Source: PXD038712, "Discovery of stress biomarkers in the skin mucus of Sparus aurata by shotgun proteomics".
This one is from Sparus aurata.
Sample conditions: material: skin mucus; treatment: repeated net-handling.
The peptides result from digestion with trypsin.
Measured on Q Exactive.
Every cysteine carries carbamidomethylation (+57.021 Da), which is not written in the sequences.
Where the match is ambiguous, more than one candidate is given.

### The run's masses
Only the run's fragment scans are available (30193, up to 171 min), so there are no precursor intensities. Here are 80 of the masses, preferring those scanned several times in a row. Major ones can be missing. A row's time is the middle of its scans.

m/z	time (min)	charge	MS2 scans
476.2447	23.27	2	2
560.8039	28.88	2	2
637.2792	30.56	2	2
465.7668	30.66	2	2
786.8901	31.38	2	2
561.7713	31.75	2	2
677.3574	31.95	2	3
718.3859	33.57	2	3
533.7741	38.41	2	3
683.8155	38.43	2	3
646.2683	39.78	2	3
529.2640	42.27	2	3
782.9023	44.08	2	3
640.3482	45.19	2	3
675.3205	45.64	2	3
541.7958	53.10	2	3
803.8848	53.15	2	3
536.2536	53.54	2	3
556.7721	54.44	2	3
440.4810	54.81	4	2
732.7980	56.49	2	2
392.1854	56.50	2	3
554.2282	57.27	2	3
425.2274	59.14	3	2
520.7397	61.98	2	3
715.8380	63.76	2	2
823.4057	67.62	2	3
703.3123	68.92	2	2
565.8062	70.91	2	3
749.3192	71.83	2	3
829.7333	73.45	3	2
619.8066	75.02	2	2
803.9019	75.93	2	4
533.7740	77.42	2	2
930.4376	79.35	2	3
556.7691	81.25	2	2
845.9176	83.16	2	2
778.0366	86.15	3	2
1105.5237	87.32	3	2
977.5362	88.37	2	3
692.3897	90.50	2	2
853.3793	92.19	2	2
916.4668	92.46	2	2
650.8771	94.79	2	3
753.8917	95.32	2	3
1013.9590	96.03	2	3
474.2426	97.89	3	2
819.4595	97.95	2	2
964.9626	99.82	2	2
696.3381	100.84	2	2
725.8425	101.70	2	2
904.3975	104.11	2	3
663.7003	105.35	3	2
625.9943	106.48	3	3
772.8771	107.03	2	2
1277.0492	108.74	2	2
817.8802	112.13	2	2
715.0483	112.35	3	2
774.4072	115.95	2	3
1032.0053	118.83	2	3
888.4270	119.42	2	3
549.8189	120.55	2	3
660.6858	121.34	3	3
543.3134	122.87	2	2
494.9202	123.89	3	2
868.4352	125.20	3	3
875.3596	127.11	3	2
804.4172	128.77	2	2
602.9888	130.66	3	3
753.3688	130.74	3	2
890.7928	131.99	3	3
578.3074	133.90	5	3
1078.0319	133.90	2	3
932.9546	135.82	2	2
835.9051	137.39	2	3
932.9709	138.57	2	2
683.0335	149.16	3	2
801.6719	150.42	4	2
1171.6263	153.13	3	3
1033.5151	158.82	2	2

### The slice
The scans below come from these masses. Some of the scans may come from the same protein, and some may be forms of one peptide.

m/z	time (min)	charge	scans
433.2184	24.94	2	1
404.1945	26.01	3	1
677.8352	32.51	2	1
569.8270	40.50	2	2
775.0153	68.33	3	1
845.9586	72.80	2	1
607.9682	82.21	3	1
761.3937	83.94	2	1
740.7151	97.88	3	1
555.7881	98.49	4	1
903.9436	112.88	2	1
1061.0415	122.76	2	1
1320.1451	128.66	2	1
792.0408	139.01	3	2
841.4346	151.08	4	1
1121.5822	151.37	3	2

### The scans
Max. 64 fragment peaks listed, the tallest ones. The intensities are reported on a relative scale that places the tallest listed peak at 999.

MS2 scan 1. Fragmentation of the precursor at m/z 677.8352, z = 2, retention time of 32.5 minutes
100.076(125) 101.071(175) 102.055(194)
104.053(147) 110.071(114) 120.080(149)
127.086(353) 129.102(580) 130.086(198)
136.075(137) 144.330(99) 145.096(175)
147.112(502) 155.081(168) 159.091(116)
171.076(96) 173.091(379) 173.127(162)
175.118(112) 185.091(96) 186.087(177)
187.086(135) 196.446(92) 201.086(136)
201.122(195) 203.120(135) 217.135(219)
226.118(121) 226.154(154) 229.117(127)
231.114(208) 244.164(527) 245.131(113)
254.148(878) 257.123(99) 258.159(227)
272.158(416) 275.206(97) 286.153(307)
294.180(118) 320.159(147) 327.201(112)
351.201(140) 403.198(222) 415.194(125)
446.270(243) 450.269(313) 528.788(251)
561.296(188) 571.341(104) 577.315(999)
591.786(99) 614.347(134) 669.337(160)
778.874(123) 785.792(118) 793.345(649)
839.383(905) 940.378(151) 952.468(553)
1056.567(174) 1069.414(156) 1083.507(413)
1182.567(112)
Peak assignments:
104.053	immonium M
129.102	y1-H2O
130.086	y1-NH3
136.075	immonium Y
145.096	a2
147.112	y1
155.081	b2-H2O
173.091	b2
173.127	TV-CO internal
201.122	TV internal
203.120	VM-CO internal
217.135	MI-CO internal
231.114	VM internal
244.164	a3
245.131	MI internal
254.148	b3-H2O
272.158	b3
275.206	y2
403.198	b4
415.194	DGNK internal
446.270	y4
561.296	y5
591.786	y10 2+
839.383	y7
952.468	y8
1083.507	y9
1182.567	y10
Call: ATVMIYDDGNKK
ID confidence: 99%
From: Vasodilator-stimulated phosphoprotein (vaspb, A0A671V2Q8)

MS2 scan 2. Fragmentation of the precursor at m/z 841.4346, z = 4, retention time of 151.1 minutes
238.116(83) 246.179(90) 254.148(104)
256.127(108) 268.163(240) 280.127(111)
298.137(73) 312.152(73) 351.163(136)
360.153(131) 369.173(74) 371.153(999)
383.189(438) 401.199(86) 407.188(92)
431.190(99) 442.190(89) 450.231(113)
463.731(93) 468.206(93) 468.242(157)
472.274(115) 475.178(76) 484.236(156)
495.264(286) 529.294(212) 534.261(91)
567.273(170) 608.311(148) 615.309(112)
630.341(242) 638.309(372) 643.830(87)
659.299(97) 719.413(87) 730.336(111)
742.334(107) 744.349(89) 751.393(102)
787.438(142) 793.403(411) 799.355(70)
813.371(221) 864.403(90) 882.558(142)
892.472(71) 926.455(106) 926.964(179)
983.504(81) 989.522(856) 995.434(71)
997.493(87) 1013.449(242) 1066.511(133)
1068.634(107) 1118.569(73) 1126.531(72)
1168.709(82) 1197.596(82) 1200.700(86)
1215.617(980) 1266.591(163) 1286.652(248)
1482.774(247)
Peak assignments:
238.116	PSA-H2O internal
246.179	y2
256.127	PSA internal
268.163	PAV internal
280.127	b3-H2O
298.137	b3
312.152	VDP internal
351.163	b4-H2O
360.153	DPF internal
369.173	b4
371.153	PSAD internal
383.189	PAVD internal
431.190	PFDA internal
450.231	b5-H2O
468.206	PSADP internal
468.242	b5
472.274	y4
475.178	DPFD internal
495.264	y9 2+
529.294	y5
567.273	PSADPV internal
608.311	y11 2+
615.309	PFDALA internal
630.341	y6
643.830	y12 2+
793.403	y7
892.472	y8
926.964	y18 2+
983.504	y19 2+
989.522	y9
995.434	b10-H2O
1013.449	b10
1118.569	y10
1126.531	b11
1197.596	y11-H2O
1215.617	y11
1266.591	b13-H2O
1286.652	y12
1482.774	y14
Call: EAPAVDPFDALASILPSADPVAPEPVYTGPEVK
ID confidence: 99%
From: Calpastatin (cast, A0A671UB68)

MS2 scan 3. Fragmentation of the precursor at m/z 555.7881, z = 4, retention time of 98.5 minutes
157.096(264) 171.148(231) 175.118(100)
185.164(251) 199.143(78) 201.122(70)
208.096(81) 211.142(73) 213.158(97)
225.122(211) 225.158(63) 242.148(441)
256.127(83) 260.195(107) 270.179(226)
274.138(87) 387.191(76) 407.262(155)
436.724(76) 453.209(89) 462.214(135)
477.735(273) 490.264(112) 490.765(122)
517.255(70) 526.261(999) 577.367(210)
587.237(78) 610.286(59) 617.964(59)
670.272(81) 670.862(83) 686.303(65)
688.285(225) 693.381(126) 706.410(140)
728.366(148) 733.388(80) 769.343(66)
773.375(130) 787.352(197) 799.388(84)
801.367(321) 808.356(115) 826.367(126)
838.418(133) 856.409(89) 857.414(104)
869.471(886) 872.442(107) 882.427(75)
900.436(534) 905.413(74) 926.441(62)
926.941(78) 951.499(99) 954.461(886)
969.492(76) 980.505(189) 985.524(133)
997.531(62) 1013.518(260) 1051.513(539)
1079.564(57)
Peak assignments:
157.096	b2
270.179	b3
477.735	y7 2+
517.255	y8-H2O 2+
526.261	y8 2+
617.964	y15 3+
728.366	y5
808.356	PEYRFD internal
857.414	y6
926.441	y15 2+
926.941	y15 2+ isotope
954.461	y7
1051.513	y8
Call: GVLVGEREDTLPPEYRFDK
ID confidence: 90%
From: Calpastatin (cast, A0A671UB68)

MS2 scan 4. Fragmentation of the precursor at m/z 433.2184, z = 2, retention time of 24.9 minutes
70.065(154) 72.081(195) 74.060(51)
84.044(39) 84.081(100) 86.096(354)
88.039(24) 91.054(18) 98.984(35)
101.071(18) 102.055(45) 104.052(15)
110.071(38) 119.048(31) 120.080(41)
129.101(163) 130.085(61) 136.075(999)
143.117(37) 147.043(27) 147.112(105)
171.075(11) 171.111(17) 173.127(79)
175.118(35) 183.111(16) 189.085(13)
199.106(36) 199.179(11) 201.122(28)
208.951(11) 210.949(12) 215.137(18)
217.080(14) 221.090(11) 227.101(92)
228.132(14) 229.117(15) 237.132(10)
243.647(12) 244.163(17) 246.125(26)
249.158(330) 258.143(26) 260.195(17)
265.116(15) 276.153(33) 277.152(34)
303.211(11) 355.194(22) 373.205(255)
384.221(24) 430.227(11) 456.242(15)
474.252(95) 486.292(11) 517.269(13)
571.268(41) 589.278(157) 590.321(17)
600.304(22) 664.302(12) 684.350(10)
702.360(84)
Peak assignments:
70.065	immonium P
74.060	immonium T
84.044	immonium E-H2O
84.081	immonium K-NH3
86.096	immonium L/I
88.039	immonium D
102.055	immonium E
129.101	y1-H2O
130.085	y1-NH3
136.075	immonium Y
147.112	y1
171.111	TP-CO internal
189.085	DT-CO internal
199.106	TP internal
217.080	DT internal
227.101	PE internal
229.117	y4-NH3 2+
249.158	a2
258.143	y2-H2O
276.153	y2
277.152	b2
355.194	y3-H2O
373.205	y3
456.242	y4-H2O
474.252	y4
571.268	y5-H2O
589.278	y5
684.350	y6-H2O
702.360	y6
Call: YLDTPEK
ID confidence: 99%
From: dipeptidyl-peptidase IV (DPP9, A0A671VDL2)

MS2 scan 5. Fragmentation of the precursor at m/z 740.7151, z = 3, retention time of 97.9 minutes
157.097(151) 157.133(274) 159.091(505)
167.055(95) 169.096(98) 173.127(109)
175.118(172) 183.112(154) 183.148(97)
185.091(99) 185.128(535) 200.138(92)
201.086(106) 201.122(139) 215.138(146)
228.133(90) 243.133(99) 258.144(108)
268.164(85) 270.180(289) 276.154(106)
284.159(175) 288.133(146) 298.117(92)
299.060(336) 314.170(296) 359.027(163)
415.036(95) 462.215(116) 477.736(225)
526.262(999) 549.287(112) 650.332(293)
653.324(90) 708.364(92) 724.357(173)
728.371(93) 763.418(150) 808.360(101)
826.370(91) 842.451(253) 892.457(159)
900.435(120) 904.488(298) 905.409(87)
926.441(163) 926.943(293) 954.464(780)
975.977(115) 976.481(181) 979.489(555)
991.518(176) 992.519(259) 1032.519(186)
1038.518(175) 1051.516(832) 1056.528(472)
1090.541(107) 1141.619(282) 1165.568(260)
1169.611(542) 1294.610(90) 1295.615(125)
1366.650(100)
Same neutral mass as scan 3, at another charge. The peaks in common include that scan's b2, b3, y5, y7, y7 2+, y8, y8 2+ and y15 2+.
Peak assignments:
157.097	b2
270.180	b3
477.736	y7 2+
526.262	y8 2+
728.371	y5
808.360	PEYRFD internal
926.441	y15 2+
926.943	y15 2+ isotope
954.464	y7
975.977	y16 2+
976.481	y16 2+ isotope
1032.519	y17 2+
1038.518	b10-H2O
1051.516	y8
1056.528	b10
1141.619	a11
1169.611	b11
Call: GVLVGEREDTLPPEYRFDK
ID confidence: 90%
From: Calpastatin (cast, A0A671UB68)

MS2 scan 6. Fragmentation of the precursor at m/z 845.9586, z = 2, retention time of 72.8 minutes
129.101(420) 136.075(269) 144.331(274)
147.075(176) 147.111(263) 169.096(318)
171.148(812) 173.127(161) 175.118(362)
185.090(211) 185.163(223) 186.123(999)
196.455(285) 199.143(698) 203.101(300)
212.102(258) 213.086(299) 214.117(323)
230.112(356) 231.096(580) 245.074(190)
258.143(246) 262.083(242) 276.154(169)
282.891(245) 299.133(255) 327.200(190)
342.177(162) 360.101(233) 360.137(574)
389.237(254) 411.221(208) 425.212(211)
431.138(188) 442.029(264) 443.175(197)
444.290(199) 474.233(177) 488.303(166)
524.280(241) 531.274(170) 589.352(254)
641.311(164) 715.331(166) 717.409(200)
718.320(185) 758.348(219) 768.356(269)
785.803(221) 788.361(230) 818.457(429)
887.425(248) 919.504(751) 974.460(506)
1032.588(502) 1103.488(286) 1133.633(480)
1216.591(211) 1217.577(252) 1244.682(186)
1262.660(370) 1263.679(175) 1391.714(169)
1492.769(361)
Peak assignments:
129.101	y1-H2O
147.111	y1
171.148	a2
199.143	b2
258.143	y2-H2O
276.154	y2
360.137	TEE internal
389.237	y3
411.221	b4-H2O
488.303	y4
589.352	y5
641.311	b6-H2O
717.409	y6
818.457	y7
919.504	y8
1032.588	y9
1133.633	y10
1391.714	y12
1492.769	y13
Call: VVTEETLTTQTVIEK
ID confidence: 99%
From: Ankyrin 3 (ANK3, A0A671XU85)

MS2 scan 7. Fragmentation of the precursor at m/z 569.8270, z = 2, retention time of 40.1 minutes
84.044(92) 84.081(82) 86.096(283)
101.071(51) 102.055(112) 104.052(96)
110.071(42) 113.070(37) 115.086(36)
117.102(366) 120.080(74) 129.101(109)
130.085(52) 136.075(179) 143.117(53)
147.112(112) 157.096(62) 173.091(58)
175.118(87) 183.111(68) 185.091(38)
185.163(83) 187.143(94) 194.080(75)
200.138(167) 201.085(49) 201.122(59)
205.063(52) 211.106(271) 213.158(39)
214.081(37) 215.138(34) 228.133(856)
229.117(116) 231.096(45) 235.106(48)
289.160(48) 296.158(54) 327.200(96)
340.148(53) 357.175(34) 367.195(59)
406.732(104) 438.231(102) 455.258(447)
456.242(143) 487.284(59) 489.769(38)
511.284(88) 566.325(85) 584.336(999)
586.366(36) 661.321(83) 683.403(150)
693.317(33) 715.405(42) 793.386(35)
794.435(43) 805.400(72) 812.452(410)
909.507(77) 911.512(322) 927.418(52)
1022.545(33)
Peak assignments:
84.044	immonium E-H2O
84.081	immonium K-NH3
101.071	immonium Q
102.055	immonium E
129.101	y1-H2O
130.085	y1-NH3
147.112	y1
173.091	TA internal
200.138	a2
201.122	y2-NH3
211.106	b2-NH3
228.133	b2
229.117	VE internal
296.158	PPT internal
327.200	b3
357.175	QVE internal
367.195	PPTA internal
438.231	b4-H2O
456.242	b4
487.284	y5
511.284	y10-H2O 2+
566.325	y6-H2O
584.336	y6
683.403	y7
794.435	y8-H2O
812.452	y8
911.512	y9
1022.545	y10-NH3
Call: VQVEVPPTAAK
ID confidence: 99%
From: Calpastatin (cast, A0A671UB68)

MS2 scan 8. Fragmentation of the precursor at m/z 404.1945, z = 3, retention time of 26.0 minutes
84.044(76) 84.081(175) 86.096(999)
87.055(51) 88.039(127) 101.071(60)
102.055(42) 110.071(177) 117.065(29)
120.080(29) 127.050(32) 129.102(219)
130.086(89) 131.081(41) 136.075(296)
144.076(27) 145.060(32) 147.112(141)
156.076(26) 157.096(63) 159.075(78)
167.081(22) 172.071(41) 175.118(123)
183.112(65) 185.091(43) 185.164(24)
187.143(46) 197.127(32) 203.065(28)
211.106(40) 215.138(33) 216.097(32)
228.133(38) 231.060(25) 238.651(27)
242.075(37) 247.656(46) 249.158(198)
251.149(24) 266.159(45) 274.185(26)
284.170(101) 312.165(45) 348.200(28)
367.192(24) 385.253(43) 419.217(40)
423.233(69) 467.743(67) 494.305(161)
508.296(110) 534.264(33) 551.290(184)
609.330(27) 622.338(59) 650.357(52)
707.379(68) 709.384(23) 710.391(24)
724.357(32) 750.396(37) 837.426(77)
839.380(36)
Peak assignments:
84.081	immonium K-NH3
86.096	immonium L/I
87.055	immonium N
88.039	immonium D
110.071	immonium H
129.102	y1-H2O
130.086	y1-NH3
147.112	y1
211.106	b2-NH3
228.133	b2
247.656	y4 2+
266.159	y2-H2O
284.170	y2
348.200	PLH internal
494.305	y4
609.330	y5
724.357	y6
839.380	y7
Call: LNGSDDDPLHK
ID confidence: 99%
From: dipeptidyl-peptidase IV (DPP9, A0A671VDL2)
Looks chimeric with: YIPSQNPHVR/3 at m/z 404.21, with y1 175.118, y2 274.185, y4 508.296, y5 622.338, y6 750.396, y7 837.426

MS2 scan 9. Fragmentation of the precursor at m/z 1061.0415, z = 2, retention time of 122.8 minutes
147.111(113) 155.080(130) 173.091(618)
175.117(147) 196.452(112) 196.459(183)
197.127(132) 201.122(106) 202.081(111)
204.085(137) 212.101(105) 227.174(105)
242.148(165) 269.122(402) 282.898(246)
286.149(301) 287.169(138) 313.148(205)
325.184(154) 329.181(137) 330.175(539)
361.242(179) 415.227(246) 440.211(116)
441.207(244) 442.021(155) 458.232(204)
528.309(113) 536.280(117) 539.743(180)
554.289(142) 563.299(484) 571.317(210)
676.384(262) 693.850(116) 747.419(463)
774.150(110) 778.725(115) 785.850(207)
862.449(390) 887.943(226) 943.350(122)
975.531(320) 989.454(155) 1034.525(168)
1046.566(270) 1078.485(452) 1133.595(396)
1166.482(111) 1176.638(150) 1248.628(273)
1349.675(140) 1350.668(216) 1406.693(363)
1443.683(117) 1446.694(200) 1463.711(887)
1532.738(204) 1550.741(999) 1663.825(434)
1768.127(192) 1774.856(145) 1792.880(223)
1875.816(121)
Peak assignments:
147.111	y1
155.080	b2-H2O
173.091	b2
201.122	LS internal
202.081	SGG internal
242.148	QL internal
286.149	R(cit)Q internal
313.148	b3-NH3
329.181	QLS internal
330.175	b3
361.242	y3
441.207	b4-NH3
458.232	b4
554.289	b5-NH3
563.299	y5
571.317	b5
676.384	y6
747.419	y7
862.449	y8
975.531	y9
1046.566	y10
1133.595	y11
1248.628	y12
1349.675	y13
1350.668	y13 isotope
1406.693	y14
1446.694	y15-NH3
1463.711	y15
1532.738	y16-H2O
1550.741	y16
1663.825	y17
1774.856	y18-NH3
Call: TAR(cit)QLSGGTDSALDALSDTLK
ID confidence: 99%
From: Calpastatin (cast, A0A671UB68)

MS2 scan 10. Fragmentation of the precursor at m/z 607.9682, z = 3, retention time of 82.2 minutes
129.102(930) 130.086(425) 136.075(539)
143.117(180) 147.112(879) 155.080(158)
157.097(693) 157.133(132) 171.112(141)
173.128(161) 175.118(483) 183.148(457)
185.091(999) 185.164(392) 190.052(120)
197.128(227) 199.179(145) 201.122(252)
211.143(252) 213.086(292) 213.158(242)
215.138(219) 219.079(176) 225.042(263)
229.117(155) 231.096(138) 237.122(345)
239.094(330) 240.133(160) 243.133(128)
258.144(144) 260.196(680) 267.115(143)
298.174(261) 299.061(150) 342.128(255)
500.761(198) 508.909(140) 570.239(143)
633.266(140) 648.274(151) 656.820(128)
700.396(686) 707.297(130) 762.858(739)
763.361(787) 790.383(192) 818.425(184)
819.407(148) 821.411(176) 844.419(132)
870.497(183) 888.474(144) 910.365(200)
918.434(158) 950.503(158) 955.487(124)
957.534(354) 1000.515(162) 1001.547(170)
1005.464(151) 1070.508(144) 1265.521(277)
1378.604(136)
Peak assignments:
129.102	y1-H2O
130.086	y1-NH3
147.112	y1
157.097	a2
185.091	b2
260.196	y2
298.174	b3
342.128	PDE internal
508.909	y13 3+
570.239	PDEID internal
656.820	y11 2+
707.297	PDEIDH internal
762.858	y13 2+
763.361	y13 2+ isotope
818.425	y7
819.407	y14 2+
955.487	y8
1070.508	y9
Call: SPLPDEIDHNSIEDIK
ID confidence: 99%
From: Chloride intracellular channel protein (CLIC4, A0A671WJR3)

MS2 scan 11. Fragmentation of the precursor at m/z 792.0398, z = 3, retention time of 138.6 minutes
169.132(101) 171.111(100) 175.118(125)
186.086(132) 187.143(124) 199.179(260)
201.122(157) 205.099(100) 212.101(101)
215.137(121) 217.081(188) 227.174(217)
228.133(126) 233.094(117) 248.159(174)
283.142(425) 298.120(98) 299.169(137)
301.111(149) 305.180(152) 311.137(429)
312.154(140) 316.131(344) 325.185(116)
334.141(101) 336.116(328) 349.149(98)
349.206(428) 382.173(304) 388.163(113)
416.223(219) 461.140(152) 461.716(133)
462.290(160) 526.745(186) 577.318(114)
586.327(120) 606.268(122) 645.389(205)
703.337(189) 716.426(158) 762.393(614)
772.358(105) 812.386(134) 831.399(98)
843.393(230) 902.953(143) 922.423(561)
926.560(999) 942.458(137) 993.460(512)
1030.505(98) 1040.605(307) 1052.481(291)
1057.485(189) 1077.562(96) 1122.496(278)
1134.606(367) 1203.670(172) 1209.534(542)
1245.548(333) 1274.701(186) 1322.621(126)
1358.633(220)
Peak assignments:
205.099	a2
233.094	b2
248.159	y2
299.169	INA internal
301.111	GQD internal
316.131	b3-H2O
334.141	b3
349.206	y3
388.163	CIN internal
461.140	CGQD internal
461.716	y8 2+
462.290	y4
577.318	y5
762.393	y7
922.423	y8
993.460	y9
1052.481	b9
1122.496	y10
1209.534	y11
1322.621	y12
Call: MTTLFCINALSEACGQDITTK
ID confidence: 99%
From: Protein phosphatase 2, regulatory subunit A, beta b (PPP2R1B, A0A671WJ40)

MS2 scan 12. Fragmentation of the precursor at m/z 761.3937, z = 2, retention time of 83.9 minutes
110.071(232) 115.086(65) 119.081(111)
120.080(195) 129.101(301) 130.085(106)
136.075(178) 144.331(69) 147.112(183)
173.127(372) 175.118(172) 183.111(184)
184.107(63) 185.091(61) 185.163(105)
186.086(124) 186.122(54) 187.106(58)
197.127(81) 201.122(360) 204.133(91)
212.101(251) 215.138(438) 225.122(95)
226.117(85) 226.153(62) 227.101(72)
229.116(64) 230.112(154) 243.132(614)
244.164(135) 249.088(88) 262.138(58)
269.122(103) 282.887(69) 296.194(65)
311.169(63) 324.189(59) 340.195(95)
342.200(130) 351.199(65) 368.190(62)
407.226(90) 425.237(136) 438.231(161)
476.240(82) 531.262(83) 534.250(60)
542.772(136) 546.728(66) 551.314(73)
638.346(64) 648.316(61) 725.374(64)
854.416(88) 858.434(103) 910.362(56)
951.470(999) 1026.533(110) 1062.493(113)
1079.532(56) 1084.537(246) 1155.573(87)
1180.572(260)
Peak assignments:
120.080	immonium F
129.101	y1-H2O
130.085	y1-NH3
147.112	y1
173.127	VT-CO internal
183.111	VT-H2O internal
186.122	y2-H2O
187.106	y2-NH3
201.122	VT internal
204.133	y2
212.101	TQ-H2O internal
215.138	a2
225.122	b2-H2O
226.117	QP internal
227.101	PE internal
230.112	TQ internal
243.132	b2
324.189	b3-H2O
342.200	b3
351.199	y3
425.237	b4-H2O
438.231	y4
476.240	y9 2+
531.262	y10-H2O 2+
551.314	y5
638.346	y6
725.374	y7
854.416	y8
951.470	y9
1062.493	y10-NH3
1079.532	y10
1084.537	b10
1180.572	y11
Call: ELVTQPESSLSFGK
ID confidence: 99%
From: Protein tyrosine phosphatase non-receptor type 13 (PTPN13, A0A671VDI0)
Looks chimeric with: GPNVEGPDVDVSLPK/2 at m/z 761.89, with y2 244.164, b3 269.122, b4 368.190, y10 1026.533, y11 1155.573

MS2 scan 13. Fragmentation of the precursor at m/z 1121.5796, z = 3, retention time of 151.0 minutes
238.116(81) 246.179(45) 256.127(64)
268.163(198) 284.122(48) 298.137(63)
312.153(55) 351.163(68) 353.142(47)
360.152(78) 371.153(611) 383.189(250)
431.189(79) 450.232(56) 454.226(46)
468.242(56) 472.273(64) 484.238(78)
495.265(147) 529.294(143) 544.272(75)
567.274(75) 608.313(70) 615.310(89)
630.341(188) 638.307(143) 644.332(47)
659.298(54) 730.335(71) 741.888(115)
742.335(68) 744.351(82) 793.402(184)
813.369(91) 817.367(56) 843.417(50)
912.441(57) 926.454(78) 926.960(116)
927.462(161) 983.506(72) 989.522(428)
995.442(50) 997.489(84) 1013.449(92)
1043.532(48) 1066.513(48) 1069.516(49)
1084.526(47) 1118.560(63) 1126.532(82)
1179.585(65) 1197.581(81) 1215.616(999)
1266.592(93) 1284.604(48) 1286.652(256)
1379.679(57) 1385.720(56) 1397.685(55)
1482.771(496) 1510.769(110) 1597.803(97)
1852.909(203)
Same neutral mass as scan 2, at another charge and at about the same time. The peaks in common include scan 2's y9 2+, y10, y11, y11 2+, y12, y14, y18 2+ and y19 2+.
Peak assignments:
238.116	PSA-H2O internal
246.179	y2
256.127	PSA internal
268.163	PAV internal
284.122	ADP internal
298.137	b3
312.153	VDP internal
351.163	b4-H2O
360.152	DPF internal
371.153	PSAD internal
383.189	PAVD internal
431.189	PFDA internal
450.232	b5-H2O
468.242	b5
472.273	y4
495.265	y9 2+
529.294	y5
544.272	PFDAL internal
567.274	PSADPV internal
608.313	y11 2+
615.310	PFDALA internal
630.341	y6
741.888	y14 2+
793.402	y7
926.960	y18 2+
927.462	y18 2+ isotope
983.506	y19 2+
989.522	y9
995.442	b10-H2O
1013.449	b10
1118.560	y10
1126.532	b11
1215.616	y11
1266.592	b13-H2O
1284.604	b13
1286.652	y12
1379.679	b14-H2O
1385.720	y13
1397.685	b14
1482.771	y14
1510.769	b15
1597.803	y15
1852.909	y18
Call: EAPAVDPFDALASILPSADPVAPEPVYTGPEVK
ID confidence: 90%
From: Calpastatin (cast, A0A671UB68)

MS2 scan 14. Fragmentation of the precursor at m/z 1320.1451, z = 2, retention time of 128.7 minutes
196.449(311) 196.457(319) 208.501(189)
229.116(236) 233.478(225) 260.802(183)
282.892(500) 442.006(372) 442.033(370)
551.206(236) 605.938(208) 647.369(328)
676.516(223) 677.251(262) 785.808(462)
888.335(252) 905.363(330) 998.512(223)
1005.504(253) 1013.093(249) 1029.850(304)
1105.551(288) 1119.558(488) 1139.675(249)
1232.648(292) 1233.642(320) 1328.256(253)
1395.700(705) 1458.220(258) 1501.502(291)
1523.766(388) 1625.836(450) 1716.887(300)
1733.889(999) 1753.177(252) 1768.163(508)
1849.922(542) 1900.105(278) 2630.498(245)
Peak assignments: -
Call: unidentified

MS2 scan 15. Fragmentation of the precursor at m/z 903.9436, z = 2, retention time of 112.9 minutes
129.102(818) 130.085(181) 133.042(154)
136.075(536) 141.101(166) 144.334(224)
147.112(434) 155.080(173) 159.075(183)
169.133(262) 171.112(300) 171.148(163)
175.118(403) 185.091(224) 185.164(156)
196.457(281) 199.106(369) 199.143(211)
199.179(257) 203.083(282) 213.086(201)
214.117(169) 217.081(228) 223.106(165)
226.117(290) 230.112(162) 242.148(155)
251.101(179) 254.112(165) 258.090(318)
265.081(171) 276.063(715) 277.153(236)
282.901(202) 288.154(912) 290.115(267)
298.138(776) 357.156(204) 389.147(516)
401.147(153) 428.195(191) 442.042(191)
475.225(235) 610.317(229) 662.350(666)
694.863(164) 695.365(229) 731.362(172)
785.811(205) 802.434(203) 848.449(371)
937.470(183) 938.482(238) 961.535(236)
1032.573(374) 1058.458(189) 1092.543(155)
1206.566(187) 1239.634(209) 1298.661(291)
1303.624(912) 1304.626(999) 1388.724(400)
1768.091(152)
Peak assignments:
129.102	y1-H2O
130.085	y1-NH3
133.042	immonium C(cam)
147.112	y1
203.083	b2
290.115	b3
401.147	b4-H2O
662.350	y6
694.863	y13 2+
695.365	y13 2+ isotope
848.449	y8
961.535	y9
1032.573	y10
1388.724	y13
Call: MASEPCVALSVPSSIMK
ID confidence: 99%
From: Protein tyrosine phosphatase non-receptor type 13 (PTPN13, A0A671VDI0)

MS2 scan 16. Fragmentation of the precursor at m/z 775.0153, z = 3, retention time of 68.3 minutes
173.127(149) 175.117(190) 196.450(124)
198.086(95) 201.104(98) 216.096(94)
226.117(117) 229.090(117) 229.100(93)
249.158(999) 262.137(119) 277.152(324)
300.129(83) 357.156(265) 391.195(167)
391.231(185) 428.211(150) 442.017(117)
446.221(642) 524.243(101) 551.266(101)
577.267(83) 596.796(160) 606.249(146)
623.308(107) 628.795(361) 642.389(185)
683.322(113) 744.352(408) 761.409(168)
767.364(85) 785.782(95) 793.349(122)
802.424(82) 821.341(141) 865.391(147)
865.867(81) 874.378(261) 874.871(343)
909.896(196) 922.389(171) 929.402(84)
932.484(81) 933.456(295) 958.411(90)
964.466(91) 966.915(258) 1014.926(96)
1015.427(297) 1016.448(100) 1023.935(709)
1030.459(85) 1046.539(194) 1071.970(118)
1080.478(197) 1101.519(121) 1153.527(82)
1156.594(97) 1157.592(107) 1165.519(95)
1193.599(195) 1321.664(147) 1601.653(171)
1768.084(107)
Peak assignments:
198.086	TN-H2O internal
216.096	TN internal
229.090	NN internal
249.158	a2
262.137	y2
277.152	b2
300.129	NNA internal
391.195	b3
428.211	y4-H2O
446.221	y4
606.249	y5
821.341	y7
865.867	y14-NH3 2+
874.378	y14 2+
909.896	y15 2+
922.389	y8
958.411	y16-NH3 2+
966.915	y16 2+
1014.926	y17-H2O 2+
1015.427	y17-NH3 2+
1023.935	y17 2+
1071.970	y18-NH3 2+
1080.478	y18 2+
Call: YLNNAYTREEFTNTCPSDK
ID confidence: 99%
From: Chloride intracellular channel protein (CLIC4, A0A671WJR3)

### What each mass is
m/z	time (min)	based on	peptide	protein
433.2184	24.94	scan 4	YLDTPEK	DPP9
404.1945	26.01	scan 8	LNGSDDDPLHK	DPP9
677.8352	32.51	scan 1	ATVMIYDDGNKK	vaspb
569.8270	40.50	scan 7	VQVEVPPTAAK	cast
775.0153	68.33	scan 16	YLNNAYTREEFTNTCPSDK	CLIC4
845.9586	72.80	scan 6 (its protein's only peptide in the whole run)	VVTEETLTTQTVIEK	ANK3 (rests on one peptide)
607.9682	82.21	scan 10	SPLPDEIDHNSIEDIK	CLIC4
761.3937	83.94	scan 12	ELVTQPESSLSFGK	PTPN13
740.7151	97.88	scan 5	GVLVGEREDTLPPEYRFDK	cast
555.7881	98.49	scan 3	GVLVGEREDTLPPEYRFDK	cast
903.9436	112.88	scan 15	MASEPCVALSVPSSIMK	PTPN13
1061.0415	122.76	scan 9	TAR(cit)QLSGGTDSALDALSDTLK	cast
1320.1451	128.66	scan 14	unknown	-
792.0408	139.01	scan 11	MTTLFCINALSEACGQDITTK	PPP2R1B
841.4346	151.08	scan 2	EAPAVDPFDALASILPSADPVAPEPVYTGPEVK	cast
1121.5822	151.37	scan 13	EAPAVDPFDALASILPSADPVAPEPVYTGPEVK	cast

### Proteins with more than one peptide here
- Scans 2, 3, 5, 7, 9 and 13: 4 peptides of Calpastatin (cast, A0A671UB68). These scans cover residues 183-193, 197-229, 746-764 and 846-866 of its 1045 residues.
- Scans 4 and 8: 2 peptides of dipeptidyl-peptidase IV (DPP9, A0A671VDL2). These scans cover residues 646-656 and 839-845 of its 932 residues.
- Scans 10 and 16: 2 peptides of Chloride intracellular channel protein (CLIC4, A0A671WJR3). These scans cover residues 156-171 and 219-237 of its 252 residues.
- Scans 12 and 15: 2 peptides of Protein tyrosine phosphatase non-receptor type 13 (PTPN13, A0A671VDI0). These scans cover residues 552-568 and 1615-1628 of its 2536 residues.